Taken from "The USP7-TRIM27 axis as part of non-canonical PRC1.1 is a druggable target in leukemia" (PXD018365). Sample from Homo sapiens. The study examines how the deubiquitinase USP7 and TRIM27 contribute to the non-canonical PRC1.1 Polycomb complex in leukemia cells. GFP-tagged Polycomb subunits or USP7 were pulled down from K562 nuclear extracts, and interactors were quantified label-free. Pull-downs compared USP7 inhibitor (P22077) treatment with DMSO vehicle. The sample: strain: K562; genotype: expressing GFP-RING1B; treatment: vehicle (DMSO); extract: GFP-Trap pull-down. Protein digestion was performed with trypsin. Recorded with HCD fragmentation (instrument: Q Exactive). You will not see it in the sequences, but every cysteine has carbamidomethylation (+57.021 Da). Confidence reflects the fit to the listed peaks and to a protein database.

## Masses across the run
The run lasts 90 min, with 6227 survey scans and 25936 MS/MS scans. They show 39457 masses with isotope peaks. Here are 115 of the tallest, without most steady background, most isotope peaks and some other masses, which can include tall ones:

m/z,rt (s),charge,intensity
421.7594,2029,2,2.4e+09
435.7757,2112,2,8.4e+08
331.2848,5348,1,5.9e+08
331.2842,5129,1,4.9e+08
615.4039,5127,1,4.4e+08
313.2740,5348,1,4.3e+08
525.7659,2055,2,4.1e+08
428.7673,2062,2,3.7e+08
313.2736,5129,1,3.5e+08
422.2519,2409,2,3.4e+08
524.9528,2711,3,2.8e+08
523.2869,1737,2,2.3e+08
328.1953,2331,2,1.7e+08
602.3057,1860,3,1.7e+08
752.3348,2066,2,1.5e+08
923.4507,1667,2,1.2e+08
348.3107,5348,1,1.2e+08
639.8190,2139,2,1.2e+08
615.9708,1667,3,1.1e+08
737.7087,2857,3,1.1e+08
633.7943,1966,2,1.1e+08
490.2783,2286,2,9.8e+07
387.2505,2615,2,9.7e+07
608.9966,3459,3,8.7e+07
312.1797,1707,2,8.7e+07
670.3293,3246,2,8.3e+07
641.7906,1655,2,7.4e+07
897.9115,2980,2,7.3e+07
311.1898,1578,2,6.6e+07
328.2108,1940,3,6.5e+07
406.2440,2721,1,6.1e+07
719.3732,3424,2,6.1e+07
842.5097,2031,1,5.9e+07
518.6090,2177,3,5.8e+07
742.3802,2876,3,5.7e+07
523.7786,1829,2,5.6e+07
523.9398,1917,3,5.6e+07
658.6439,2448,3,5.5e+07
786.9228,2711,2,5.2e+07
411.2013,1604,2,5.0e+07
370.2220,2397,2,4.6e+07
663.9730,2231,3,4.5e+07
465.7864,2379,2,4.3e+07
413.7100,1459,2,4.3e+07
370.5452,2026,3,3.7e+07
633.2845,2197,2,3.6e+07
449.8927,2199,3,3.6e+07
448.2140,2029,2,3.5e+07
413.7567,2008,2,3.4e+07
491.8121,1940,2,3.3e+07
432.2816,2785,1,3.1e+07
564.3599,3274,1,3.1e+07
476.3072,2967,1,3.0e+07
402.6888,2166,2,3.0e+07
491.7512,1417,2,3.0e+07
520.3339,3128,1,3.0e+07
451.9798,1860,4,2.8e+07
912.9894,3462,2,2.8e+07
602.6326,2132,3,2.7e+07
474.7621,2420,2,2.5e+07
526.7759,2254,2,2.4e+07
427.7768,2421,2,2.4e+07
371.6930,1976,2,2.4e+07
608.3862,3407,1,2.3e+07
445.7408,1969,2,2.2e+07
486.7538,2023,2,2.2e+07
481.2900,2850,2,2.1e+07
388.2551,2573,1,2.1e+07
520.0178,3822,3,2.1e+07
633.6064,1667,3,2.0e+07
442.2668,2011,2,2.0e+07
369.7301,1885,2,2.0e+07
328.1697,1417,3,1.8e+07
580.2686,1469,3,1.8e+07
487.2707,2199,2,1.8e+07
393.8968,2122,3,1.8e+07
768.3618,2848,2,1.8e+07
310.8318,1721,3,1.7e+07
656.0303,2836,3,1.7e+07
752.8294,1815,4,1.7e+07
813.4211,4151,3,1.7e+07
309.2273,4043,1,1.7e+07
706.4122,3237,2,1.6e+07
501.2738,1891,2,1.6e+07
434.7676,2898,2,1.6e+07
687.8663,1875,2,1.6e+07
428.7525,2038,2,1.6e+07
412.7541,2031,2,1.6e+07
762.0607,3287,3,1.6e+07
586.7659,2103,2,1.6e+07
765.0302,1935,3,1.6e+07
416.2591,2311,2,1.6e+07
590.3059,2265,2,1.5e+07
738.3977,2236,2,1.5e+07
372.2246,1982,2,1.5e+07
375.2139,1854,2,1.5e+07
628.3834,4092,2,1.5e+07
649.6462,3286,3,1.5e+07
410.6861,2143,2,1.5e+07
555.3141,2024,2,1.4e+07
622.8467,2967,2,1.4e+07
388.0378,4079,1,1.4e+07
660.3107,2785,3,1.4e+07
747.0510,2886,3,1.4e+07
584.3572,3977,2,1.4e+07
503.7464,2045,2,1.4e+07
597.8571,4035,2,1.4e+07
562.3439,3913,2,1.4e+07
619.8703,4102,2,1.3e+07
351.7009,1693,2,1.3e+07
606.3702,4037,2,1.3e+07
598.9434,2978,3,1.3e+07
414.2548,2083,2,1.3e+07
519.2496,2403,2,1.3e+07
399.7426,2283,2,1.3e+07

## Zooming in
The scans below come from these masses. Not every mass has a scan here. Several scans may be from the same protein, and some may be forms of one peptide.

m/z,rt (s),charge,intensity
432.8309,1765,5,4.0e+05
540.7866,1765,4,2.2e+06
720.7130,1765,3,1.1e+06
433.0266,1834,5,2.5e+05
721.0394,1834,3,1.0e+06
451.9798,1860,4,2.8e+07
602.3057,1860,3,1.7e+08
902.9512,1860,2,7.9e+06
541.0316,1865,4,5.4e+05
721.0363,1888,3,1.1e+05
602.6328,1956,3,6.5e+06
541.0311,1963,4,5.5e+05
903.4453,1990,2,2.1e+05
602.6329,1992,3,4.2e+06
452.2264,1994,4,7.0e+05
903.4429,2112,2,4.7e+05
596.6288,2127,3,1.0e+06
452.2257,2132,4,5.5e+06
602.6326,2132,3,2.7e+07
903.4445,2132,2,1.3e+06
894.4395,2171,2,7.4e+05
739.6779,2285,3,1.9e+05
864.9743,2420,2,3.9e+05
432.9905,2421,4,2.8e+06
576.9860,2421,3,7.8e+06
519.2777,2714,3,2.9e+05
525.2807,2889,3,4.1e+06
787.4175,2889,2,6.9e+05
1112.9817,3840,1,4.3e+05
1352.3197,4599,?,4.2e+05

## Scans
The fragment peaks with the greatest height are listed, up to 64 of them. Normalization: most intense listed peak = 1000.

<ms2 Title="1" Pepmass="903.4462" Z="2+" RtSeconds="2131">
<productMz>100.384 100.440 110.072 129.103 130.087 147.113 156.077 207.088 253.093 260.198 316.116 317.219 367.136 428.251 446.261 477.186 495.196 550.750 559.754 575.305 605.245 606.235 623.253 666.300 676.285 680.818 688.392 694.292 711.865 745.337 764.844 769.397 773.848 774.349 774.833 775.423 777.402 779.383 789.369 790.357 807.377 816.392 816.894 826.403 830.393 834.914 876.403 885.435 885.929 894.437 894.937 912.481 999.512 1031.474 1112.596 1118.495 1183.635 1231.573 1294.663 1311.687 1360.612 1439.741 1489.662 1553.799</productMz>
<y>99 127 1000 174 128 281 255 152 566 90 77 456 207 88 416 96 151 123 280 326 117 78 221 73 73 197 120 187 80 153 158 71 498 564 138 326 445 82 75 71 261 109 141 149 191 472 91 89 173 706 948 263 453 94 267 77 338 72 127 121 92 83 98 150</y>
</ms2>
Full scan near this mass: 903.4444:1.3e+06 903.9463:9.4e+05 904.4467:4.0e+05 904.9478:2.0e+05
Candidates:
1. HN[Deamidated]NQQALSHSIEEGLK, almost certain
Labelled peaks: y1 +K 147.113; y2 +L 260.198; y3 +G 317.219; y4 +E 446.261; y5 +E 575.305; y6 +I 688.392; y7 +S 775.423; y8 +H 912.481; y9 +S 999.512; y10 +L 1112.596; y11 +A 1183.635; y12 +Q 1311.687; y13 +Q 1439.741; y14 +N 1553.799; y14++ 777.402; y15++ +N[Deamidated] 834.914; b2 +HN[Deamidated] 253.093; b3 +N 367.136; b4 +Q 495.196; b5 +Q 623.253; b6 +A 694.292; b7 +L 807.377; b9 +SH 1031.474; b10 +S 1118.495; b10++ 559.754; b11 +I 1231.573; b12++ +E 680.818; b13 +E 1489.662; b13++ 745.337; b14++ +G 773.848; b15++ +L 830.393; y1-H2O 129.103; y1-NH3 130.087; y4-H2O 428.251; y12-NH3 1294.663; y13-NH3++ 711.865; y15-NH3++ 826.403; b4-H2O 477.186; b5-H2O 605.245; b6-H2O 676.285; b7-H2O 789.369; b7-NH3 790.357; b8-H2O 876.403; b10-H2O++ 550.750; b14-H2O++ 764.844; a6 666.300; a7 779.383; prec-H2O++ 894.437; prec-NH3++ 894.937; internal EEG 316.116; immonium H 110.072; b14++ iso1 774.349

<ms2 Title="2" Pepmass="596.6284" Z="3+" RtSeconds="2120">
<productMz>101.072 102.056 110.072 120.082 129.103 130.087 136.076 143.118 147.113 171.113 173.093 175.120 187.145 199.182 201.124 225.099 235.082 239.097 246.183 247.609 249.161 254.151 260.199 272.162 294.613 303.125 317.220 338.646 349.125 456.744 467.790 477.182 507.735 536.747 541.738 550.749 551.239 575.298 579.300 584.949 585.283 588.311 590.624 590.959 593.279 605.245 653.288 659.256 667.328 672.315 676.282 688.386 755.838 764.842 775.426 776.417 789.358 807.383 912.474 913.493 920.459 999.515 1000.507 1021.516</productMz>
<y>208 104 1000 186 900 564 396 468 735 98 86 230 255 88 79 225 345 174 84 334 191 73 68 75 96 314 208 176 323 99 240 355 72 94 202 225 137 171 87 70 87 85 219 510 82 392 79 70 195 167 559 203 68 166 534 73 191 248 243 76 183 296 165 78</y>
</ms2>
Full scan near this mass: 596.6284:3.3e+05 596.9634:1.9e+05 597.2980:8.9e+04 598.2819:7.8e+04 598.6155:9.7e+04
Relative to scan 1, this peptide measures about 18.01 Da lighter. The peaks in common include that scan's y1, y2, y3, y5, y6, y7, y8 and y9. Shifted by that mass: that scan's b2 to 235.082, b3 to 349.125, b4 to 477.182, b5 to 605.245, b6 to 676.282.
Candidates:
1. HN[Ammonia-loss]NQQALSHSIEEGLK, about even
2. HNN[Ammonia-loss]QQALSHSIEEGLK, less likely
Labelled peaks for the first candidate: y1 +K 147.113; y2 +L 260.199; y3 +G 317.220; y5 +EE 575.298; y6 +I 688.386; y7 +S 775.426; y8 +H 912.474; y8++ 456.744; y9 +S 999.515; b2 +HN[Ammonia-loss] 235.082; b3 +N 349.125; b4 +Q 477.182; b4++ 239.097; b5 +Q 605.245; b5++ 303.125; b6 +A 676.282; b6++ 338.646; b7 +L 789.358; b10++ +SHS 550.749; b14++ 764.842; y1-H2O 129.103; y1-NH3 130.087; b5-NH3++ 294.613; b6-NH3 659.256; b10-H2O++ 541.738; b14-H2O++ 755.838; prec-H2O+++ 590.624; prec-NH3+++ 590.959; internal GL-CO 143.118; internal GL 171.113; internal LS 201.124; internal SH 225.099; internal ALS-H2O 254.151; internal ALS 272.162; immonium Q 101.072; immonium E 102.056; immonium H 110.072

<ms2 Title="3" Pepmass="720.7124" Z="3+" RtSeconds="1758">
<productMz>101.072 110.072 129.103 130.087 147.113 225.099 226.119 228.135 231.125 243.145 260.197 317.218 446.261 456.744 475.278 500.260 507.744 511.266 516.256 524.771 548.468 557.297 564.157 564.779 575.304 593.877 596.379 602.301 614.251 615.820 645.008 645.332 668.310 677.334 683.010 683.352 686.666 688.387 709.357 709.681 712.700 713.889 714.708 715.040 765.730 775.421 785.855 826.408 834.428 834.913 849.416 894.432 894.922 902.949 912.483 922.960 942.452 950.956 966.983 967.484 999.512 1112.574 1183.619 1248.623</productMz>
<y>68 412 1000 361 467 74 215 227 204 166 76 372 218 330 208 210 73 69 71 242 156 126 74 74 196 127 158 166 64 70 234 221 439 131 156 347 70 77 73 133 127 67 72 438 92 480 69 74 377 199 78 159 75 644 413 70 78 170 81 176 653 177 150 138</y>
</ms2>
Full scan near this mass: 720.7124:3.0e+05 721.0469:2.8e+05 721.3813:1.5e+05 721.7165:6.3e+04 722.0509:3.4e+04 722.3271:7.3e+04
Against scan 1, this peptide measures about 354.24 Da heavier. Recurring here: that scan's y3, y4, y5, y6, y7, y8, y9 and y11. Moved by the same mass, divided by the ion's charge: that scan's b14++ to 950.956 (b17++ here).
Candidates:
1. INKHNNQQALSHSIEEGLK, almost certain
Labelled peaks: y1 +K 147.113; y2 +L 260.197; y3 +G 317.218; y4 +E 446.261; y5 +E 575.304; y6 +I 688.387; y7 +S 775.421; y8 +H 912.483; y8++ 456.744; y9 +S 999.512; y9++ 500.260; y11 +AL 1183.619; y15++ 834.428; y16++ +H 902.949; y16+++ 602.301; y17++ +K 966.983; b2 +IN 228.135; b9++ 524.771; b11 +LS 1248.623; b17++ 950.956; y1-H2O 129.103; y1-NH3 130.087; y5-H2O 557.297; y16-NH3++ 894.432; b4-H2O 475.278; b9-NH3++ 516.256; b11-H2O++ 615.820; b17-NH3++ 942.452; prec-H2O+++ 714.708; prec-NH3+++ 715.040; internal SH 225.099; internal NK 243.145; immonium Q 101.072; immonium H 110.072; y17++ iso1 967.484

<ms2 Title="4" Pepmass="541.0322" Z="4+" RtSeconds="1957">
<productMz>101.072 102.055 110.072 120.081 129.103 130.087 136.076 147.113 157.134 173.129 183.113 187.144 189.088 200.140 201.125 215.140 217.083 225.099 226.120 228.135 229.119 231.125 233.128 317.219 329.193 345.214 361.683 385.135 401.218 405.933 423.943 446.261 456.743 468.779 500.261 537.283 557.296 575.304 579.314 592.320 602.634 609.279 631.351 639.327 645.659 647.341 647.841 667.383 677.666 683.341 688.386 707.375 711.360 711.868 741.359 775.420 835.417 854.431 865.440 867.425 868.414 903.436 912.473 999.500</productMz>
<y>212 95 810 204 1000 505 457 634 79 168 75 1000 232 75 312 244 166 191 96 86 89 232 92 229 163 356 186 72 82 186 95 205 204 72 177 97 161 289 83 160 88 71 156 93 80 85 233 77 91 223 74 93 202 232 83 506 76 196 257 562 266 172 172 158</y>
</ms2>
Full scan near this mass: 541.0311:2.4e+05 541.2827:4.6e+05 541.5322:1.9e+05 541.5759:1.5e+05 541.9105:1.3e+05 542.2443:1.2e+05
Candidates:
1. INKHNN[Deamidated]QQALSHSIEEGLK, about even
2. INKHN[Deamidated]NQQALSHSIEEGLK, less likely
3. IN[Deamidated]KHNNQQALSHSIEEGLK, less likely
Labelled peaks for the first candidate: y1 +K 147.113; y3 +GL 317.219; y4 +E 446.261; y5 +E 575.304; y6 +I 688.386; y7 +S 775.420; y8 +H 912.473; y8++ 456.743; y9 +S 999.500; y9++ 500.261; y11++ +AL 592.320; y16++ 903.436; y16+++ 602.634; y18+++ +NK 683.341; b2 +IN 228.135; b6++ 361.683; y1-H2O 129.103; y1-NH3 130.087; y5-H2O 557.296; y12-H2O++ 647.341; y12-NH3++ 647.841; y13-NH3++ 711.868; a2 200.140; internal LS-CO 173.129; internal LS-H2O 183.113; internal LS 201.125; internal SH 225.099; immonium Q 101.072; immonium E 102.055; immonium H 110.072

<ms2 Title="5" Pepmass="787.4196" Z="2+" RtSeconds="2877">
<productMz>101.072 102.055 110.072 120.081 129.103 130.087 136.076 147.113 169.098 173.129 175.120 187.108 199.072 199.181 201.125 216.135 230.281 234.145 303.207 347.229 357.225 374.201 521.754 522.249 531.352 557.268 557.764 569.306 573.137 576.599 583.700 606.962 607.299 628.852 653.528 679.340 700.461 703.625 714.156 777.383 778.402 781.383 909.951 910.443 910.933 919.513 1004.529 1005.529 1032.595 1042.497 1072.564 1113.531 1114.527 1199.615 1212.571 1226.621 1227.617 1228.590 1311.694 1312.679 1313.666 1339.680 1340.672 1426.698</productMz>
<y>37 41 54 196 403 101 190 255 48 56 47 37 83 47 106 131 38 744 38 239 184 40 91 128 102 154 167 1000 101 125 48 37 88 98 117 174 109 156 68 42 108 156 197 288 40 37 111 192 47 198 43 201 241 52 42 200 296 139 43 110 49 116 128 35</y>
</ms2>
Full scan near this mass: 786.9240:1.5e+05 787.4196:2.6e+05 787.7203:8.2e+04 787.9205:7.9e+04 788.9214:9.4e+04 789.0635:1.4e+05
Candidates:
1. SLRPDPN[Deamidated]FDALISK, more likely than not
2. SLRPDPNFDALISK at M+1, less likely
Labelled peaks for the first candidate: y1 +K 147.113; y2 +S 234.145; y3 +I 347.229; y5 +AL 531.352; y9 1005.529; b2 +SL 201.125; b3 +R 357.225; b5 +PD 569.306; b7 +PN[Deamidated] 781.383; b9++ +FD 522.249; b10 +A 1114.527; b10++ 557.764; b11 +L 1227.617; b12 +I 1340.672; y1-H2O 129.103; y1-NH3 130.087; y2-H2O 216.135; y11-H2O 1199.615; b8-H2O 910.443; a2 173.129; prec-H2O++ 778.402; immonium F 120.081

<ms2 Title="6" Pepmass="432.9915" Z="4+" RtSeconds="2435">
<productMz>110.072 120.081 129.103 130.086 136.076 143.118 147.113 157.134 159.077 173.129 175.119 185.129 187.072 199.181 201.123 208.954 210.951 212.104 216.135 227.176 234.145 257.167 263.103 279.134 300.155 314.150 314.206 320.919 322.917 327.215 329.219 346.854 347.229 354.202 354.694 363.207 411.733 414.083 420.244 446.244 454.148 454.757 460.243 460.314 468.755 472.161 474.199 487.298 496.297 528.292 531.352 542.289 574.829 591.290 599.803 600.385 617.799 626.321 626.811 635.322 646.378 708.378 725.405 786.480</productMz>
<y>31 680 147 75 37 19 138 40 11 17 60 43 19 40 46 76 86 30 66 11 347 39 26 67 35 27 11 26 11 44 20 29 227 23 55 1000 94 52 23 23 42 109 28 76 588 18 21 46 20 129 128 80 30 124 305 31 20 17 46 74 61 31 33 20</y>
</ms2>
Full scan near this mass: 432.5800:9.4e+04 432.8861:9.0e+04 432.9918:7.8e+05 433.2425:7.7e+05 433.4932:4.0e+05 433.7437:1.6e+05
Candidates:
1. RSLRPDPNFDALISK, almost certain
Labelled peaks: y1 +K 147.113; y2 +S 234.145; y3 +I 347.229; y4 +L 460.314; y5 +A 531.352; y6 +D 646.378; b4++ 257.167; b6 +PD 725.405; b6++ 363.207; b7++ +P 411.733; b8++ +N 468.755; b9++ +F 542.289; b10++ +D 599.803; b11++ +A 635.322; y1-H2O 129.103; y1-NH3 130.086; y2-H2O 216.135; y3-H2O 329.219; b4-NH3 496.297; b6-NH3 708.378; b6-H2O++ 354.202; b6-NH3++ 354.694; b8-NH3++ 460.243; b10-NH3++ 591.290; b11-H2O++ 626.321; b11-NH3++ 626.811; internal AL-CO 157.134; internal DA-CO 159.077; internal SL-CO 173.129; internal AL 185.129; internal DA 187.072; internal LI-CO 199.181; internal SL 201.123; internal PN 212.104; internal LI 227.176; internal FD 263.103; internal DAL 300.155; internal LIS 314.206; internal DPNF 474.199; immonium F 120.081

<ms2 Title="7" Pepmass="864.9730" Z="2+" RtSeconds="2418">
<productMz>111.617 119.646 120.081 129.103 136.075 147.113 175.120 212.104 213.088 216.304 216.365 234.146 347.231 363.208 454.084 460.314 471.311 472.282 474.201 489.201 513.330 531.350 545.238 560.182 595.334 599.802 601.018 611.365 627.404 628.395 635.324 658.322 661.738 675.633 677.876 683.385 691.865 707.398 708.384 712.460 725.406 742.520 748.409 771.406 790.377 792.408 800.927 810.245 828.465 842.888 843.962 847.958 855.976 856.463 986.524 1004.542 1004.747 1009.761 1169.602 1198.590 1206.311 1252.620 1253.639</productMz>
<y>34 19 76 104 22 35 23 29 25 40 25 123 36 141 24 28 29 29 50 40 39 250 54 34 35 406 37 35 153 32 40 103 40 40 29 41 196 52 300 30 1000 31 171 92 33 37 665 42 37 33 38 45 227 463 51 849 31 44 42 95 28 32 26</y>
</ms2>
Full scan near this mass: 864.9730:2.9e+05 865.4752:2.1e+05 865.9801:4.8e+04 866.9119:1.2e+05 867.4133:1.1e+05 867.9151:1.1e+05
The same neutral mass as scan 6, at another charge and at about the same time. Shared peaks include that scan's b6, b10++, b11++, y1, y2, y3, y4 and y5.
Candidates:
1. RSLRPDPNFDALISK, almost certain
Labelled peaks: y1 +K 147.113; y2 +S 234.146; y3 +I 347.231; y4 +L 460.314; y5 +A 531.350; y9 1004.542; b4 513.330; b6 +PD 725.406; b10 1198.590; b10++ 599.802; b11++ +A 635.324; b12++ +L 691.865; b13++ +I 748.409; y1-H2O 129.103; y9-H2O 986.524; b6-H2O 707.398; b6-NH3 708.384; b11-NH3 1252.620; prec-H2O++ 855.976; prec-NH3++ 856.463; internal PN 212.104; internal PD 213.088; internal DPNF 474.201; internal PNFDA 545.238; internal PNFDAL 658.322; immonium F 120.081

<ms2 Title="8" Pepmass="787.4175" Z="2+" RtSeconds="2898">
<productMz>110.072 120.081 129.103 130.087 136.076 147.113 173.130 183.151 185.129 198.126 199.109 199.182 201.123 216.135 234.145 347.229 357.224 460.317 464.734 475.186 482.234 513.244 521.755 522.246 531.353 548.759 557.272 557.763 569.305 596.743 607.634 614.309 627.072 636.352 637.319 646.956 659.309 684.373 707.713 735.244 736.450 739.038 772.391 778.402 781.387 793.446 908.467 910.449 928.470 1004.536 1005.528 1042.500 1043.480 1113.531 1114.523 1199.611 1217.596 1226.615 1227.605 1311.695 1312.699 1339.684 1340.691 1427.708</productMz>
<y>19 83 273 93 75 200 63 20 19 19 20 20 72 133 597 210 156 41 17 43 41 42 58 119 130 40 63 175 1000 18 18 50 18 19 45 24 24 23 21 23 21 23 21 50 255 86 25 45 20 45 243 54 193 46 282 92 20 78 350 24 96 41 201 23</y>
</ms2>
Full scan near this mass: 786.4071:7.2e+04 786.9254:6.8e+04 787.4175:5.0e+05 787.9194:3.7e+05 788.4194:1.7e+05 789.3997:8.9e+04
Against scan 7, the neutral mass is about 155.11 Da lighter. Shared peaks include scan 7's y1, y2, y3, y4 and y5. Moved by the same mass, divided by the ion's charge: scan 7's b10 to 1043.480 (b9 here), b10++ to 522.246 (b9++ here), b11++ to 557.763 (b10++ here), b12++ to 614.309 (b11++ here).
Candidates:
1. SLRPDPN[Deamidated]FDALISK, almost certain
Labelled peaks: y1 +K 147.113; y2 +S 234.145; y3 +I 347.229; y4 +L 460.317; y5 +A 531.353; y7 +FD 793.446; y8 +N[Deamidated] 908.467; y9 +P 1005.528; y11 +PD 1217.596; b2 +SL 201.123; b3 +R 357.224; b5 +PD 569.305; b7 +PN[Deamidated] 781.387; b8++ +F 464.734; b9 +D 1043.480; b9++ 522.246; b10 +A 1114.523; b10++ 557.763; b11 +L 1227.605; b11++ 614.309; b12 +I 1340.691; b13 +S 1427.708; y1-H2O 129.103; y1-NH3 130.087; y2-H2O 216.135; y11-H2O 1199.611; b8-H2O 910.449; b9-H2O++ 513.244; b10-H2O++ 548.759; a2 173.130; a12 1312.699; prec-H2O++ 778.402; internal AL 185.129; internal DPN[Deamidated]F 475.186; internal PN[Deamidated]FDAL 659.309; immonium F 120.081

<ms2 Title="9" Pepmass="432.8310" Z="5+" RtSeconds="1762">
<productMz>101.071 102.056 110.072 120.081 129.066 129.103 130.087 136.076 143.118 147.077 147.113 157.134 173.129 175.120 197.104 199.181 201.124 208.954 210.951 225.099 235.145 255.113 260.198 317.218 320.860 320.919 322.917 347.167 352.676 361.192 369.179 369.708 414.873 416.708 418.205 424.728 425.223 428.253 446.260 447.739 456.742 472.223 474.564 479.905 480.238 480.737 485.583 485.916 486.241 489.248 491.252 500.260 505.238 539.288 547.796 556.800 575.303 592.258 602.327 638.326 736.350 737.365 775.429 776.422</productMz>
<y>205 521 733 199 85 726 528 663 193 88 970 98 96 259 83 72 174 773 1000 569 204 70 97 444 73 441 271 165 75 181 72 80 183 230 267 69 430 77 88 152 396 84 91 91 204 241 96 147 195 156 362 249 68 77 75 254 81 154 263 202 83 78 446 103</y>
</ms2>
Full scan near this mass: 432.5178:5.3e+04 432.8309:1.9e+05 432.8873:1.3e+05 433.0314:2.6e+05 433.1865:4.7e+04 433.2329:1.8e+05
The same neutral mass as scan 3, at another charge and at about the same time. Shared peaks include scan 3's y1, y2, y3, y4, y5, y7, y8++ and y9++.
Candidates:
1. INKHNNQQALSHSIEEGLK, almost certain
Labelled peaks: y1 +K 147.113; y2 +L 260.198; y3 +G 317.218; y4 +E 446.260; y5 +E 575.303; y7 +SI 775.429; y8++ +H 456.742; y9++ +S 500.260; y10++ +L 556.800; b6++ 361.192; b7++ +Q 425.223; b8++ +Q 489.248; y1-H2O 129.103; y1-NH3 130.087; y4-H2O 428.253; y8-H2O++ 447.739; y9-H2O++ 491.252; y10-H2O++ 547.796; b6-NH3++ 352.676; b7-NH3++ 416.708; b8-H2O++ 480.238; b8-NH3++ 480.737; internal LS-CO 173.129; internal SH-CO 197.104; internal LS 201.124; internal SH 225.099; immonium Q 101.071; immonium E 102.056; immonium H 110.072

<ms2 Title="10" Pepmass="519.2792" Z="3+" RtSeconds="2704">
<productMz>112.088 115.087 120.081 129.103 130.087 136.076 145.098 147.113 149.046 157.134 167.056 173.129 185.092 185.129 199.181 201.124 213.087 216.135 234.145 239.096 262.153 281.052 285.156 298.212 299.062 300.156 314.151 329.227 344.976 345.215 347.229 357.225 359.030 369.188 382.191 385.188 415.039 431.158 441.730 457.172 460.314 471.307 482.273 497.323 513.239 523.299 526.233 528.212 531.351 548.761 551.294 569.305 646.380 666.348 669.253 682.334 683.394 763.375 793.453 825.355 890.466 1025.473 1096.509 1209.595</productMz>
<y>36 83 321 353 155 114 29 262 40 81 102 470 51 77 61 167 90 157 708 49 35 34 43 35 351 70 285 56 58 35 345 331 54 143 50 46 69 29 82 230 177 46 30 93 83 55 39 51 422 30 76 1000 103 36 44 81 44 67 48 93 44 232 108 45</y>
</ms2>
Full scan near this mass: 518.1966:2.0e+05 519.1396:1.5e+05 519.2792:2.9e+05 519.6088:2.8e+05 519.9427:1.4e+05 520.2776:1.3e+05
Relative to scan 8, the neutral mass is about 18.00 Da lighter. Recurring here: that scan's b3, b5, y1, y2, y3, y4, y5 and y7. Moved by the same mass, divided by the ion's charge: scan 8's b7 to 763.375, b9 to 1025.473, b9++ to 513.239, b10 to 1096.509, b10++ to 548.761.
Candidates:
1. SLRPDPN[Ammonia-loss]FDALISK, more likely than not
Labelled peaks: y1 +K 147.113; y2 +S 234.145; y3 +I 347.229; y4 +L 460.314; y5 +A 531.351; y6 +D 646.380; y7 +F 793.453; y8 +N[Ammonia-loss] 890.466; b2 +SL 201.124; b3 +R 357.225; b5 +PD 569.305; b5++ 285.156; b7 +PN[Ammonia-loss] 763.375; b7++ 382.191; b9 +FD 1025.473; b9++ 513.239; b10 +A 1096.509; b10++ 548.761; b11 +L 1209.595; y1-H2O 129.103; y1-NH3 130.087; y2-H2O 216.135; b5-H2O 551.294; a2 173.129; a3 329.227; internal AL-CO 157.134; internal PD-CO 185.092; internal AL 185.129; internal PD 213.087; internal ALI 298.212; internal DAL 300.156; internal RPD 369.188; internal N[Ammonia-loss]FDA 431.158; internal DPN[Ammonia-loss]F 457.172; internal LRPD 482.273; internal PN[Ammonia-loss]FDA 528.212; internal PDPN[Ammonia-loss]FD 669.253; immonium R-NH3 112.088; immonium F 120.081

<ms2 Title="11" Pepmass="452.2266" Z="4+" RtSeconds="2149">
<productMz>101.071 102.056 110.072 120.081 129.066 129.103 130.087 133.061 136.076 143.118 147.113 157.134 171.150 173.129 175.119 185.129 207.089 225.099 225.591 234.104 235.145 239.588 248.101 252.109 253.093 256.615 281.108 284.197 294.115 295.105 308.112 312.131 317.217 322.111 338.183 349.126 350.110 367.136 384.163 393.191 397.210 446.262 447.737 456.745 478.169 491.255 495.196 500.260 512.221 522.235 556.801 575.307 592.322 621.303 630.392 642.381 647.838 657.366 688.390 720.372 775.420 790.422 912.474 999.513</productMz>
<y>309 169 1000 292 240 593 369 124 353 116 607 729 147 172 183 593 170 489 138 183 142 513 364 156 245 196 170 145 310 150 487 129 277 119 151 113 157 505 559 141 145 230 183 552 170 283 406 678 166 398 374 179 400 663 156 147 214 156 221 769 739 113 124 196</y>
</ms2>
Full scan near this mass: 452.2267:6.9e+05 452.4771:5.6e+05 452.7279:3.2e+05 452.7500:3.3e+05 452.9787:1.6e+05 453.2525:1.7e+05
Same neutral mass as scan 1, at another charge and at about the same time. The peaks in common include scan 1's y1, y3, y4, y5, y6, y7, y8 and y9.
Candidates:
1. HN[Deamidated]NQQALSHSIEEGLK, more likely than not
2. HNN[Deamidated]QQALSHSIEEGLK, less likely
Labelled peaks for the first candidate: y1 +K 147.113; y3 +GL 317.217; y4 +E 446.262; y5 +E 575.307; y6 +I 688.390; y7 +S 775.420; y8 +H 912.474; y8++ 456.745; y9 +S 999.513; y9++ 500.260; y10++ +L 556.801; y11++ +A 592.322; b2 +HN[Deamidated] 253.093; b3 +N 367.136; b4 +Q 495.196; b4++ 248.101; b5++ +Q 312.131; y1-H2O 129.103; y1-NH3 130.087; y8-H2O++ 447.737; y9-H2O++ 491.255; y12-NH3++ 647.838; b3-H2O 349.126; b3-NH3 350.110; b4-NH3 478.169; b4-NH3++ 239.588; a2 225.099; internal AL-CO 157.134; internal AL 185.129; internal LSH 338.183; immonium Q 101.071; immonium E 102.056; immonium H 110.072

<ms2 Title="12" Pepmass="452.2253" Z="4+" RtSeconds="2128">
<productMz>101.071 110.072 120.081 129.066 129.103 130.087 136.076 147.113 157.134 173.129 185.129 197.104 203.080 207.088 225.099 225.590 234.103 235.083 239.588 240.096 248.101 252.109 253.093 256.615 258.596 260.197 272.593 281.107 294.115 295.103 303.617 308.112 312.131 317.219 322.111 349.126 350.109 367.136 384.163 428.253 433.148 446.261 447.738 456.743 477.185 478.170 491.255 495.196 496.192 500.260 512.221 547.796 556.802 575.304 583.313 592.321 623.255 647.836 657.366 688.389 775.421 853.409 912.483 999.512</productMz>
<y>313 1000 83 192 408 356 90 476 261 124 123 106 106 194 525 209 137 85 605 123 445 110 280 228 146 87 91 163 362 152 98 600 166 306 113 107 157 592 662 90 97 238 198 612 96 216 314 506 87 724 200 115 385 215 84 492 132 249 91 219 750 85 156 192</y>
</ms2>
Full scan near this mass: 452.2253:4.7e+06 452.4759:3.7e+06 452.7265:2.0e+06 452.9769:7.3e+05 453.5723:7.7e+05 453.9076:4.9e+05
The same neutral mass as scan 1, in a different charge state and at about the same time. Shared peaks include that scan's y2, y3, y4, y5, y6, y7, y8 and y9.
Candidates:
1. HN[Deamidated]NQQALSHSIEEGLK, more likely than not
2. HNN[Deamidated]QQALSHSIEEGLK, less likely
Labelled peaks for the first candidate: y1 +K 147.113; y2 +L 260.197; y3 +G 317.219; y4 +E 446.261; y5 +E 575.304; y6 +I 688.389; y7 +S 775.421; y8 +H 912.483; y8++ 456.743; y9 +S 999.512; y9++ 500.260; y10++ +L 556.802; y11++ +A 592.321; b2 +HN[Deamidated] 253.093; b3 +N 367.136; b4 +Q 495.196; b4++ 248.101; b5 +Q 623.255; b5++ 312.131; y1-H2O 129.103; y1-NH3 130.087; y4-H2O 428.253; y8-H2O++ 447.738; y9-H2O++ 491.255; y10-H2O++ 547.796; y11-H2O++ 583.313; y12-NH3++ 647.836; b2-H2O 235.083; b3-H2O 349.126; b3-NH3 350.109; b4-H2O 477.185; b4-NH3 478.170; b4-NH3++ 239.588; b5-NH3++ 303.617; a2 225.099; internal AL-CO 157.134; internal AL 185.129; immonium Q 101.071; immonium H 110.072

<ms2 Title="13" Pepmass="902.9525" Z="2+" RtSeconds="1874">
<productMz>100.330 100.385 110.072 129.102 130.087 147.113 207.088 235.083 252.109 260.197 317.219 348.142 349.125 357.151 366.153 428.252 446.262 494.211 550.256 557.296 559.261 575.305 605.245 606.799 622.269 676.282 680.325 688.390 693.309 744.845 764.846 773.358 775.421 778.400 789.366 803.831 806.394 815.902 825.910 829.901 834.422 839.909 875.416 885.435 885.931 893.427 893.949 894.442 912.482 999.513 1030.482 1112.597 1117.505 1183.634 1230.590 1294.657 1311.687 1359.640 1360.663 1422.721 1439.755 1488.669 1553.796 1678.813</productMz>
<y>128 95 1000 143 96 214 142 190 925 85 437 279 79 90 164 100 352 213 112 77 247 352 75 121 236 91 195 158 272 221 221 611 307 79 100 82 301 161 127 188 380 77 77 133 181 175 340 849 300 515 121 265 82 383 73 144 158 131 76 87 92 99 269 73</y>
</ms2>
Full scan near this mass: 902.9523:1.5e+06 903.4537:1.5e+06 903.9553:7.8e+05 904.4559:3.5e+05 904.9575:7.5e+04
Compared with scan 1, this peptide measures about 0.99 Da lighter. The peaks in common include scan 1's y7, y8, y9, y10, y11, y12, y13 and y14. Shifted by that mass: that scan's b2 to 252.109, b3 to 366.153, b4 to 494.211, b5 to 622.269, b6 to 693.309.
Candidates:
1. HNNQQALSHSIEEGLK, almost certain
Labelled peaks: y1 +K 147.113; y2 +L 260.197; y3 +G 317.219; y4 +E 446.262; y5 +E 575.305; y6 +I 688.390; y7 +S 775.421; y8 +H 912.482; y9 +S 999.513; y10 +L 1112.597; y11 +A 1183.634; y12 +Q 1311.687; y13 +Q 1439.755; y14 +N 1553.796; y15++ +N 834.422; b2 +HN 252.109; b3 +N 366.153; b4 +Q 494.211; b5 +Q 622.269; b6 +A 693.309; b7 +L 806.394; b8 +S 893.427; b9 +H 1030.482; b10 +S 1117.505; b10++ 559.261; b11 +I 1230.590; b12 +E 1359.640; b12++ 680.325; b13++ +E 744.845; b14++ +G 773.358; b15++ +L 829.901; y1-H2O 129.102; y1-NH3 130.087; y4-H2O 428.252; y5-H2O 557.296; y12-NH3 1294.657; y13-NH3 1422.721; y15-NH3++ 825.910; b2-NH3 235.083; b3-H2O 348.142; b3-NH3 349.125; b5-NH3 605.245; b6-NH3 676.282; b7-NH3 789.366; b8-H2O 875.416; b10-H2O++ 550.256; b11-H2O++ 606.799; b14-NH3++ 764.846; a7 778.400; prec-H2O++ 893.949; prec-NH3++ 894.442; internal NNQ 357.151; immonium H 110.072

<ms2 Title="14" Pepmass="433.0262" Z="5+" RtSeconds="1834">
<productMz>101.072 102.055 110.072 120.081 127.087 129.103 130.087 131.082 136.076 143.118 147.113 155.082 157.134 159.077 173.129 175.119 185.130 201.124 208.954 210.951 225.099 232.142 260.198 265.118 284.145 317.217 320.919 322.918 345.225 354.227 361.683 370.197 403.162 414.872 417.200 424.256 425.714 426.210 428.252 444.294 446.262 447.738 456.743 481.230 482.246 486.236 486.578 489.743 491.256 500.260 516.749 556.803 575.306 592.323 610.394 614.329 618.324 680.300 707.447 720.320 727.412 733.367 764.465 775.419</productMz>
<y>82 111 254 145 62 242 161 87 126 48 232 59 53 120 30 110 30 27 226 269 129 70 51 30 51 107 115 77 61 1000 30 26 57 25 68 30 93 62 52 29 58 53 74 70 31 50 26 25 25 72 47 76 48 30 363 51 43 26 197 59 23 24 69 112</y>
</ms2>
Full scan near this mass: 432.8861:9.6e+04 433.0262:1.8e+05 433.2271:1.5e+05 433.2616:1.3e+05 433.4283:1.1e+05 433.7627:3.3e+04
Candidates:
1. IN[Deamidated]KHNNQQALSHSIEEGLK, less likely
2. INKHN[Deamidated]NQQALSHSIEEGLK, less likely
3. INKHNN[Deamidated]QQALSHSIEEGLK, less likely
Labelled peaks for the first candidate: y1 +K 147.113; y2 +L 260.198; y3 +G 317.217; y4 +E 446.262; y5 +E 575.306; y7 +SI 775.419; y8++ +H 456.743; y9++ +S 500.260; y10++ +L 556.803; y11++ +A 592.323; b6++ 361.683; b7++ +Q 425.714; b7+++ 284.145; b8++ +Q 489.743; y1-H2O 129.103; y1-NH3 130.087; y4-H2O 428.252; y8-H2O++ 447.738; y9-H2O++ 491.256; b7-NH3++ 417.200; b8-NH3++ 481.230; b9-NH3++ 516.749; a2 201.124; immonium Q 101.072; immonium E 102.055; immonium H 110.072

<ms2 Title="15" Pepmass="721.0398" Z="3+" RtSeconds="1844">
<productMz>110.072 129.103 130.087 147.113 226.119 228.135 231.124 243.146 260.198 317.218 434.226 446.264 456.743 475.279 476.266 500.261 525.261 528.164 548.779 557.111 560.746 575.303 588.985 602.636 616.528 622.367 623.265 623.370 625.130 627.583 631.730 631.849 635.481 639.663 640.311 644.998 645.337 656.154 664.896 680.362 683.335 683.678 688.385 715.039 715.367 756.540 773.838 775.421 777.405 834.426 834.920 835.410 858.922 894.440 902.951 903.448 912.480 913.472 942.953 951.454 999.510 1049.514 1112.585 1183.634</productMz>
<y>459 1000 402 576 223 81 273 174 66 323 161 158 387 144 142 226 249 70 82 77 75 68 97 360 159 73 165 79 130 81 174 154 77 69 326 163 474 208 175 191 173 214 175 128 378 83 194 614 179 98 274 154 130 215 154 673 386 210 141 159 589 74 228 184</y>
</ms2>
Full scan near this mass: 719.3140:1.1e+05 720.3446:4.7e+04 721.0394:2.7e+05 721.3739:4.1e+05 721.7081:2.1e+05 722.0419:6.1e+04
Compared with scan 9, this peptide measures about 0.98 Da heavier. Shared peaks include scan 9's y1, y2, y3, y4, y5, y7, y8++ and y9++.
Candidates:
1. INKHN[Deamidated]NQQALSHSIEEGLK, more likely than not
2. INKHNN[Deamidated]QQALSHSIEEGLK, less likely
3. IN[Deamidated]KHNNQQALSHSIEEGLK, less likely
Labelled peaks for the first candidate: y1 +K 147.113; y2 +L 260.198; y3 +G 317.218; y4 +E 446.264; y5 +E 575.303; y6 +I 688.385; y7 +S 775.421; y8 +H 912.480; y8++ 456.743; y9 +S 999.510; y9++ 500.261; y10 +L 1112.585; y11 +A 1183.634; y14++ +NQQ 777.405; y15++ +N[Deamidated] 834.920; y16++ +H 903.448; y16+++ 602.636; b2 +IN 228.135; b9 1049.514; b9++ 525.261; b17++ 951.454; y1-H2O 129.103; y1-NH3 130.087; y16-H2O++ 894.440; b4-H2O 475.279; b4-NH3 476.266; b17-NH3++ 942.953; prec-H2O+++ 715.039; prec-NH3+++ 715.367; internal NK 243.146; immonium H 110.072

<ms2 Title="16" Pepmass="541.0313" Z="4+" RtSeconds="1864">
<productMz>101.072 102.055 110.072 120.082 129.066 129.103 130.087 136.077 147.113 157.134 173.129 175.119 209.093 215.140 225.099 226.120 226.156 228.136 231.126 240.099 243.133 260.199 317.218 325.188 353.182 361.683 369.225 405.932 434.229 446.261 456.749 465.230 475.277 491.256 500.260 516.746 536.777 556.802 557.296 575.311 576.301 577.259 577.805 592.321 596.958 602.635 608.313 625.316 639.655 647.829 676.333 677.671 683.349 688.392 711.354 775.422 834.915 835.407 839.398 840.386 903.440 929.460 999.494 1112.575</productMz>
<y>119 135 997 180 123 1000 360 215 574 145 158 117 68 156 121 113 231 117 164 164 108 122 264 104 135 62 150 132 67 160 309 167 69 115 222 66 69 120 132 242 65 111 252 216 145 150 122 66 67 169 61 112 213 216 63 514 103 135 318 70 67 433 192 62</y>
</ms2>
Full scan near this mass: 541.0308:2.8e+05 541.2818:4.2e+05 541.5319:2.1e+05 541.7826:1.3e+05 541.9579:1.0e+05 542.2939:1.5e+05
Compared with scan 9, this peptide measures about 0.98 Da heavier. Recurring here: scan 9's y2, y3, y4, y5, y7, y8++, y9++ and y10++. Moved by the same mass, divided by the ion's charge: scan 9's b6++ to 361.683.
Candidates:
1. INKHN[Deamidated]NQQALSHSIEEGLK, more likely than not
2. INKHNN[Deamidated]QQALSHSIEEGLK, less likely
Labelled peaks for the first candidate: y1 +K 147.113; y2 +L 260.199; y3 +G 317.218; y4 +E 446.261; y5 +E 575.311; y6 +I 688.392; y7 +S 775.422; y8++ +H 456.749; y9 +S 999.494; y9++ 500.260; y10 +L 1112.575; y10++ 556.802; y11++ +A 592.321; y15++ 834.915; y16++ +H 903.440; y16+++ 602.635; y18+++ +NK 683.349; b2 +IN 228.136; b5 +KHN[Deamidated] 608.313; b6++ +N 361.683; b11++ 625.316; y1-H2O 129.103; y1-NH3 130.087; y5-H2O 557.296; y9-H2O++ 491.256; y12-NH3++ 647.829; b4-H2O 475.277; b9-NH3++ 516.746; prec-NH3++++ 536.777; internal IE-CO 215.140; internal SH 225.099; internal IE 243.133; immonium Q 101.072; immonium E 102.055; immonium H 110.072

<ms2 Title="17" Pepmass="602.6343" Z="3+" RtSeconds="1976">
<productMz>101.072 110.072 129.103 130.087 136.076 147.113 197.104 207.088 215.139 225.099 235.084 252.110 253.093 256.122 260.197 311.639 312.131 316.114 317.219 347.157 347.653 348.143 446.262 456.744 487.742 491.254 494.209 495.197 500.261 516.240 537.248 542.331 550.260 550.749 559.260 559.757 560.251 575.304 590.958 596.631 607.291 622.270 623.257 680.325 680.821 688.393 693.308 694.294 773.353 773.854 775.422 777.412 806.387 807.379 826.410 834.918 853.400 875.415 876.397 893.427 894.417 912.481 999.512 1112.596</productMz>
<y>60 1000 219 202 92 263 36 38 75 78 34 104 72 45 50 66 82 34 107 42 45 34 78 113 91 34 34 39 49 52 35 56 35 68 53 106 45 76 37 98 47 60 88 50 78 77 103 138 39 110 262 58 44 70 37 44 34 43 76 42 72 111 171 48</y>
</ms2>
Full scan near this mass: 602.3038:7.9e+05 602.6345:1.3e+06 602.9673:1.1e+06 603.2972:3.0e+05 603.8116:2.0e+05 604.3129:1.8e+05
Candidates:
1. HN[Deamidated]NQQALSHSIEEGLK, less likely
2. HNN[Deamidated]QQALSHSIEEGLK, less likely
3. HNNQ[Deamidated]QALSHSIEEGLK, less likely
4. HNNQQ[Deamidated]ALSHSIEEGLK, less likely
Labelled peaks for the first candidate: y1 +K 147.113; y2 +L 260.197; y3 +G 317.219; y4 +E 446.262; y5 +E 575.304; y6 +I 688.393; y7 +S 775.422; y8 +H 912.481; y8++ 456.744; y9 +S 999.512; y9++ 500.261; y10 +L 1112.596; y14++ 777.412; y15++ +N[Deamidated] 834.918; b2 +HN[Deamidated] 253.093; b4 +NQ 495.197; b5 +Q 623.257; b5++ 312.131; b6 +A 694.294; b6++ 347.653; b7 +L 807.379; b8 +S 894.417; b9++ +H 516.240; b10++ +S 559.757; b12++ +IE 680.821; b14++ +EG 773.854; y1-H2O 129.103; y1-NH3 130.087; y9-H2O++ 491.254; y15-NH3++ 826.410; b2-H2O 235.084; b8-H2O 876.397; b10-H2O++ 550.749; b11-H2O++ 607.291; a2 225.099; prec-H2O+++ 596.631; internal EEG 316.114; immonium Q 101.072; immonium H 110.072

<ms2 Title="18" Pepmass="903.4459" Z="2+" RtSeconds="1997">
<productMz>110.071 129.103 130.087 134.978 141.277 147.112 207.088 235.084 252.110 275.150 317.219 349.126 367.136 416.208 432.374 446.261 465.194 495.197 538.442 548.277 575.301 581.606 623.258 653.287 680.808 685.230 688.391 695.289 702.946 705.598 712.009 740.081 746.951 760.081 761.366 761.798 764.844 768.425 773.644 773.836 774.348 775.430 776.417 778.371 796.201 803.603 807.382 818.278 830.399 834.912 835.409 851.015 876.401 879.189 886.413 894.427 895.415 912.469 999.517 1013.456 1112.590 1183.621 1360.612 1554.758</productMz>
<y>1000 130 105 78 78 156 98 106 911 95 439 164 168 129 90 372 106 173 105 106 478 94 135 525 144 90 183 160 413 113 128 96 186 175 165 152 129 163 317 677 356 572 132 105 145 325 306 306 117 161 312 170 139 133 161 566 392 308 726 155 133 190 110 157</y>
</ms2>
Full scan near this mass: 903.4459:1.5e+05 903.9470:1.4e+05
Same precursor as scan 1, but 2 min earlier. A modification may sit on another residue here, which would move the fragments between the two sites. The peaks in common include scan 1's y5, y6, y7, y8, y9, y10, y11 and y15++.
Candidates:
1. HNN[Deamidated]QQALSHSIEEGLK, almost certain
Labelled peaks: y1 +K 147.112; y3 +GL 317.219; y4 +E 446.261; y5 +E 575.301; y6 +I 688.391; y7 +S 775.430; y8 +H 912.469; y9 +S 999.517; y10 +L 1112.590; y11 +A 1183.621; y14 +N[Deamidated]QQ 1554.758; y15++ +N 834.912; b2 +HN 252.110; b3 +N[Deamidated] 367.136; b4 +Q 495.197; b5 +Q 623.258; b7 +AL 807.382; b12 1360.612; b12++ 680.808; b14++ +EG 773.836; b15++ +L 830.399; y1-H2O 129.103; y1-NH3 130.087; b2-NH3 235.084; b3-H2O 349.126; b8-H2O 876.401; b9-H2O 1013.456; b14-H2O++ 764.844; prec-H2O++ 894.427; immonium H 110.071; y15++ iso1 835.409

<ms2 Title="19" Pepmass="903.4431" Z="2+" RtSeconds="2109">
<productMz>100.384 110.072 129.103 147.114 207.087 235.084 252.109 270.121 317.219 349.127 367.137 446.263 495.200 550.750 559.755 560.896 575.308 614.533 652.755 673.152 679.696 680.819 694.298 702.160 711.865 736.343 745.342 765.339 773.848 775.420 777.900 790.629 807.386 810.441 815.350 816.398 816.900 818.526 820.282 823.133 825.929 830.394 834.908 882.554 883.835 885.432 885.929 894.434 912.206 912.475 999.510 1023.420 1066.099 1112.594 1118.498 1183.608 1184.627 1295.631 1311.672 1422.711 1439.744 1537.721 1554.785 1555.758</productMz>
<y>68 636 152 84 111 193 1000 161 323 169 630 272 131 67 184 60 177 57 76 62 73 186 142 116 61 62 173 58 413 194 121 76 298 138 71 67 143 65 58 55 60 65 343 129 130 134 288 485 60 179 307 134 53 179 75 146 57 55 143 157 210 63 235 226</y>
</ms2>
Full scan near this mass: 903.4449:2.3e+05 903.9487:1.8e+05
Same precursor as scan 18, but 2 min later. Recurring here: that scan's y5, y7, y8, y9, y10, y11, y14 and y15++.
Candidates:
1. HNN[Deamidated]QQALSHSIEEGLK, almost certain
Labelled peaks: y1 +K 147.114; y3 +GL 317.219; y4 +E 446.263; y5 +E 575.308; y7 +SI 775.420; y8 +H 912.475; y9 +S 999.510; y10 +L 1112.594; y11 +A 1183.608; y12 +Q 1311.672; y13 +Q 1439.744; y14 +N[Deamidated] 1554.785; y14++ 777.900; y15++ +N 834.908; b2 +HN 252.109; b3 +N[Deamidated] 367.137; b4 +Q 495.200; b6 +QA 694.298; b7 +L 807.386; b10 +SHS 1118.498; b10++ 559.755; b12++ +IE 680.819; b13++ +E 745.342; b14++ +G 773.848; b15++ +L 830.394; y1-H2O 129.103; y13-NH3 1422.711; y13-NH3++ 711.865; y14-NH3 1537.721; b2-NH3 235.084; b3-H2O 349.127; b10-H2O++ 550.750; b13-H2O++ 736.343; b14-NH3++ 765.339; prec-H2O++ 894.434; immonium H 110.072

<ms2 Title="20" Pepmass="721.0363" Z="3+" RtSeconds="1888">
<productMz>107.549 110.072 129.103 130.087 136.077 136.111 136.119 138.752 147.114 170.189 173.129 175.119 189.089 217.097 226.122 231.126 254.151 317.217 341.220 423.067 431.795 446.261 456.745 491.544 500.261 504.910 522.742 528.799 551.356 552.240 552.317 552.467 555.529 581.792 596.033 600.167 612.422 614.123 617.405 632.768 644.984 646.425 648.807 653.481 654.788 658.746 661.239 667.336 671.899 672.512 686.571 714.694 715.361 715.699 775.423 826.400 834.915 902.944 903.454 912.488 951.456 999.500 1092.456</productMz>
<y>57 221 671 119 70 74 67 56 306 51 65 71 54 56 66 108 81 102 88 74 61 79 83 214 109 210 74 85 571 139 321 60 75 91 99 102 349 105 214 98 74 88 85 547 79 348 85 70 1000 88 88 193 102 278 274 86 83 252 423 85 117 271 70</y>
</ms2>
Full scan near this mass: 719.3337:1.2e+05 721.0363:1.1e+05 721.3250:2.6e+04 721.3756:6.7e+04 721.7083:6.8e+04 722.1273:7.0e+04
Candidates:
1. INKHN[Deamidated]NQQALSHSIEEGLK, less likely
2. INKHNN[Deamidated]QQALSHSIEEGLK, less likely
3. INKHNNQQ[Deamidated]ALSHSIEEGLK, less likely
4. IN[Deamidated]KHNNQQALSHSIEEGLK, less likely
Labelled peaks for the first candidate: y1 +K 147.114; y3 +GL 317.217; y4 +E 446.261; y7 +SIE 775.423; y8 +H 912.488; y8++ 456.745; y9 +S 999.500; y9++ 500.261; y15++ 834.915; y16++ +H 903.454; b10++ 581.792; b17++ 951.456; y1-H2O 129.103; y1-NH3 130.087; y15-NH3++ 826.400; prec-NH3+++ 715.361; immonium H 110.072

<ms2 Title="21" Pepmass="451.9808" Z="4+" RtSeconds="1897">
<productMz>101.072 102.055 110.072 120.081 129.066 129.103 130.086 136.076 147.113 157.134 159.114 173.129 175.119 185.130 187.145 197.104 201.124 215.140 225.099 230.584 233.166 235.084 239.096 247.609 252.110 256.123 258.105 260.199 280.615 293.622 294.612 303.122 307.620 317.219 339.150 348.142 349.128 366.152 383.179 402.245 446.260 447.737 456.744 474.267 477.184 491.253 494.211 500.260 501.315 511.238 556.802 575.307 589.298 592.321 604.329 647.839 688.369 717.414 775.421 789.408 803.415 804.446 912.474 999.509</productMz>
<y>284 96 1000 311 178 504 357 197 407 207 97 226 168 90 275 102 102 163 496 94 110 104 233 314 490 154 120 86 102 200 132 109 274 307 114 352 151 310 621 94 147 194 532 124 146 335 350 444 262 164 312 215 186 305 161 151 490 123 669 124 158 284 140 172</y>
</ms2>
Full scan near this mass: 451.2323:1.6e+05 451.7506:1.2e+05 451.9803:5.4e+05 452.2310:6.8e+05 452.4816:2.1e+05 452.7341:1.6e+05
The same neutral mass as scan 13, in a different charge state and at about the same time. The peaks in common include scan 13's y1, y2, y3, y4, y5, y7, y8 and y9.
Candidates:
1. HNNQQALSHSIEEGLK, almost certain
Labelled peaks: y1 +K 147.113; y2 +L 260.199; y3 +G 317.219; y3++ 159.114; y4 +E 446.260; y5 +E 575.307; y7 +SI 775.421; y8 +H 912.474; y8++ 456.744; y9 +S 999.509; y9++ 500.260; y10++ +L 556.802; y11++ +A 592.321; b2 +HN 252.110; b3 +N 366.152; b4 +Q 494.211; b4++ 247.609; y1-H2O 129.103; y1-NH3 130.086; y8-H2O++ 447.737; y9-H2O++ 491.253; y12-NH3++ 647.839; b2-NH3 235.084; b3-H2O 348.142; b3-NH3 349.128; b4-NH3 477.184; b4-NH3++ 239.096; b5-NH3++ 303.122; internal AL-CO 157.134; internal LS-CO 173.129; internal AL 185.130; internal SH-CO 197.104; internal LS 201.124; internal SH 225.099; immonium Q 101.072; immonium E 102.055; immonium H 110.072

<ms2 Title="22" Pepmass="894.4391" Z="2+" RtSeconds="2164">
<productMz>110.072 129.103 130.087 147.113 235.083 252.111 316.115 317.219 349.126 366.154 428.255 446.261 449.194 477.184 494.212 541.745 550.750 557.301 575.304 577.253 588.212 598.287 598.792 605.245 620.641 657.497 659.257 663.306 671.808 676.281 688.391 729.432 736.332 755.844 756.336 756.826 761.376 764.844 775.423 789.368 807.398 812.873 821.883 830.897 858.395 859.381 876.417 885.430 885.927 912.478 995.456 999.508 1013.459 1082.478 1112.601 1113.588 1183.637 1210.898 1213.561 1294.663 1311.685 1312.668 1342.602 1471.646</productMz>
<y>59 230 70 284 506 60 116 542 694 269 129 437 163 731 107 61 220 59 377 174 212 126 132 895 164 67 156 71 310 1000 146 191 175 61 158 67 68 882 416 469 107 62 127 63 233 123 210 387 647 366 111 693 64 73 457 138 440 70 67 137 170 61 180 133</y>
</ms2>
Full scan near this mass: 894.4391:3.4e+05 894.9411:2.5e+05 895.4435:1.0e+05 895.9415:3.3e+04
Candidates:
1. HN[Ammonia-loss]NQQALSHSIEEGLK, less likely
2. HNNQ[Ammonia-loss]QALSHSIEEGLK, less likely
3. HNNQQ[Ammonia-loss]ALSHSIEEGLK, less likely
4. HNN[Ammonia-loss]QQALSHSIEEGLK, less likely
Labelled peaks for the first candidate: y1 +K 147.113; y3 +GL 317.219; y4 +E 446.261; y5 +E 575.304; y6 +I 688.391; y7 +S 775.423; y8 +H 912.478; y9 +S 999.508; y10 +L 1112.601; y11 +A 1183.637; y12 +Q 1311.685; b2 +HN[Ammonia-loss] 235.083; b3 +N 349.126; b4 +Q 477.184; b5 +Q 605.245; b6 +A 676.281; b7 +L 789.368; b9 +SH 1013.459; b10++ +S 550.750; b11 +I 1213.561; b12 +E 1342.602; b12++ 671.808; b13 +E 1471.646; b13++ 736.332; b14++ +G 764.844; y1-H2O 129.103; y1-NH3 130.087; y4-H2O 428.255; y5-H2O 557.301; y12-NH3 1294.663; b5-NH3 588.212; b6-NH3 659.257; b8-H2O 858.395; b8-NH3 859.381; b9-H2O 995.456; b10-H2O 1082.478; b10-H2O++ 541.745; b11-H2O++ 598.287; b12-NH3++ 663.306; b14-H2O++ 755.844; b14-NH3++ 756.336; b15-NH3++ 812.873; prec-H2O++ 885.430; prec-NH3++ 885.927; internal EEG 316.115; immonium H 110.072; b11-H2O++ iso1 598.792

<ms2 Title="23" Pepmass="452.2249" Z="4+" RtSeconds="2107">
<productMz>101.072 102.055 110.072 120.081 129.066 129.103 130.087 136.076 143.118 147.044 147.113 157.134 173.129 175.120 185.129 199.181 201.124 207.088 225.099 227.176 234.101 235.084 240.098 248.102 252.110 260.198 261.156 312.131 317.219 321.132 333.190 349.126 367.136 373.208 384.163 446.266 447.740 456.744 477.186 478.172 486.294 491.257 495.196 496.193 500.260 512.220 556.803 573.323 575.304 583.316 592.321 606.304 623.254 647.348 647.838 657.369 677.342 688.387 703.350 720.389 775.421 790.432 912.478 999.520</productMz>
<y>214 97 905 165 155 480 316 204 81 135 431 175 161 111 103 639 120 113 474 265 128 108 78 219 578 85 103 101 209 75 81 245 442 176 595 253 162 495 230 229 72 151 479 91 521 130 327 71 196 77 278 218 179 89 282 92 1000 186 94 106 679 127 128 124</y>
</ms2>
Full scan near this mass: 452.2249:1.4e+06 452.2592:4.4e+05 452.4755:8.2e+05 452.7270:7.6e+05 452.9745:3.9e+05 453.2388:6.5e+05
The same neutral mass as scan 19, in a different charge state and at about the same time. The peaks in common include that scan's b4, y1, y3, y4, y5, y7, y8 and y9.
Candidates:
1. HNN[Deamidated]QQALSHSIEEGLK, highly likely
Labelled peaks: y1 +K 147.113; y2 +L 260.198; y3 +G 317.219; y4 +E 446.266; y5 +E 575.304; y6 +I 688.387; y7 +S 775.421; y8 +H 912.478; y8++ 456.744; y9 +S 999.520; y9++ 500.260; y10++ +L 556.803; y11++ +A 592.321; b2 +HN 252.110; b3 +N[Deamidated] 367.136; b4 +Q 495.196; b4++ 248.102; b5 +Q 623.254; b5++ 312.131; y1-H2O 129.103; y1-NH3 130.087; y8-H2O++ 447.740; y9-H2O++ 491.257; y11-H2O++ 583.316; y12-H2O++ 647.348; y12-NH3++ 647.838; b2-H2O 234.101; b2-NH3 235.084; b3-H2O 349.126; b4-H2O 477.186; b4-NH3 478.172; internal AL-CO 157.134; internal LS-CO 173.129; internal AL 185.129; internal LS 201.124; internal SH-H2O 207.088; internal SH 225.099; immonium Q 101.072; immonium E 102.055; immonium H 110.072

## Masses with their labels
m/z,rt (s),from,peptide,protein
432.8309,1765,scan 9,INKHNNQQALSHSIEEGLK,RNF2
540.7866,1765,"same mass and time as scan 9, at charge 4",INKHNNQQALSHSIEEGLK,RNF2
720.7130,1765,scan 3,INKHNNQQALSHSIEEGLK,RNF2
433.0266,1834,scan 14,IN[Deamidated]KHNNQQALSHSIEEGLK (site uncertain),RNF2
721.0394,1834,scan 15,INKHN[Deamidated]NQQALSHSIEEGLK (site uncertain),RNF2
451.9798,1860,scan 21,HNNQQALSHSIEEGLK,RNF2
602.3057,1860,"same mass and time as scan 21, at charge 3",HNNQQALSHSIEEGLK,RNF2
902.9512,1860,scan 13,HNNQQALSHSIEEGLK,RNF2
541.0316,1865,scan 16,INKHN[Deamidated]NQQALSHSIEEGLK (site uncertain),RNF2
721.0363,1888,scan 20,INKHN[Deamidated]NQQALSHSIEEGLK (site uncertain),RNF2
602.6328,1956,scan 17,HN[Deamidated]NQQALSHSIEEGLK (site uncertain),RNF2
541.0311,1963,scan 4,INKHNN[Deamidated]QQALSHSIEEGLK (site uncertain),RNF2
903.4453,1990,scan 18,HNN[Deamidated]QQALSHSIEEGLK,RNF2
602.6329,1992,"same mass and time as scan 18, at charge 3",HNN[Deamidated]QQALSHSIEEGLK,RNF2
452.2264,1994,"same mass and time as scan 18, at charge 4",HNN[Deamidated]QQALSHSIEEGLK,RNF2
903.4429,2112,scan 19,HNN[Deamidated]QQALSHSIEEGLK,RNF2
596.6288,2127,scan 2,HN[Ammonia-loss]NQQALSHSIEEGLK (uncertain),"RNF2, if the peptide is right"
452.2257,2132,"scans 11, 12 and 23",HNN[Deamidated]QQALSHSIEEGLK,RNF2
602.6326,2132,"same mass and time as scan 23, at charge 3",HNN[Deamidated]QQALSHSIEEGLK,RNF2
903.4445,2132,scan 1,HN[Deamidated]NQQALSHSIEEGLK,RNF2
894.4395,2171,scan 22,HN[Ammonia-loss]NQQALSHSIEEGLK (only a guess),"RNF2, if the peptide is right"
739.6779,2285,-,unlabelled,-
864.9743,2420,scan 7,RSLRPDPNFDALISK,RNF2 (or a close relative)
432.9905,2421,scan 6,RSLRPDPNFDALISK,RNF2 (or a close relative)
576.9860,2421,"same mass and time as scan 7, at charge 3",RSLRPDPNFDALISK,RNF2 (or a close relative)
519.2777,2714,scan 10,SLRPDPN[Ammonia-loss]FDALISK (uncertain),"RNF2 (or a close relative), if the peptide is right"
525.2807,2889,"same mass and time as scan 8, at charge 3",SLRPDPN[Deamidated]FDALISK,RNF2 (or a close relative)
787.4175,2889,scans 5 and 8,SLRPDPN[Deamidated]FDALISK,RNF2 (or a close relative)
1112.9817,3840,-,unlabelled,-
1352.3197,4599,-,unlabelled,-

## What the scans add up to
- Scans 1, 3, 4, 5, 6, 7, 8, 9, 11, 12, 13, 14, 15, 16, 17, 18, 19, 20, 21 and 23: 4 peptides of E3 ubiquitin-protein ligase RING2 (RNF2, Q99496). These scans cover residues 98-112 and 131-149 of its 336 residues. 2 of the peptides could also come from a close relative. Scans 2, 10 and 22 may belong here too.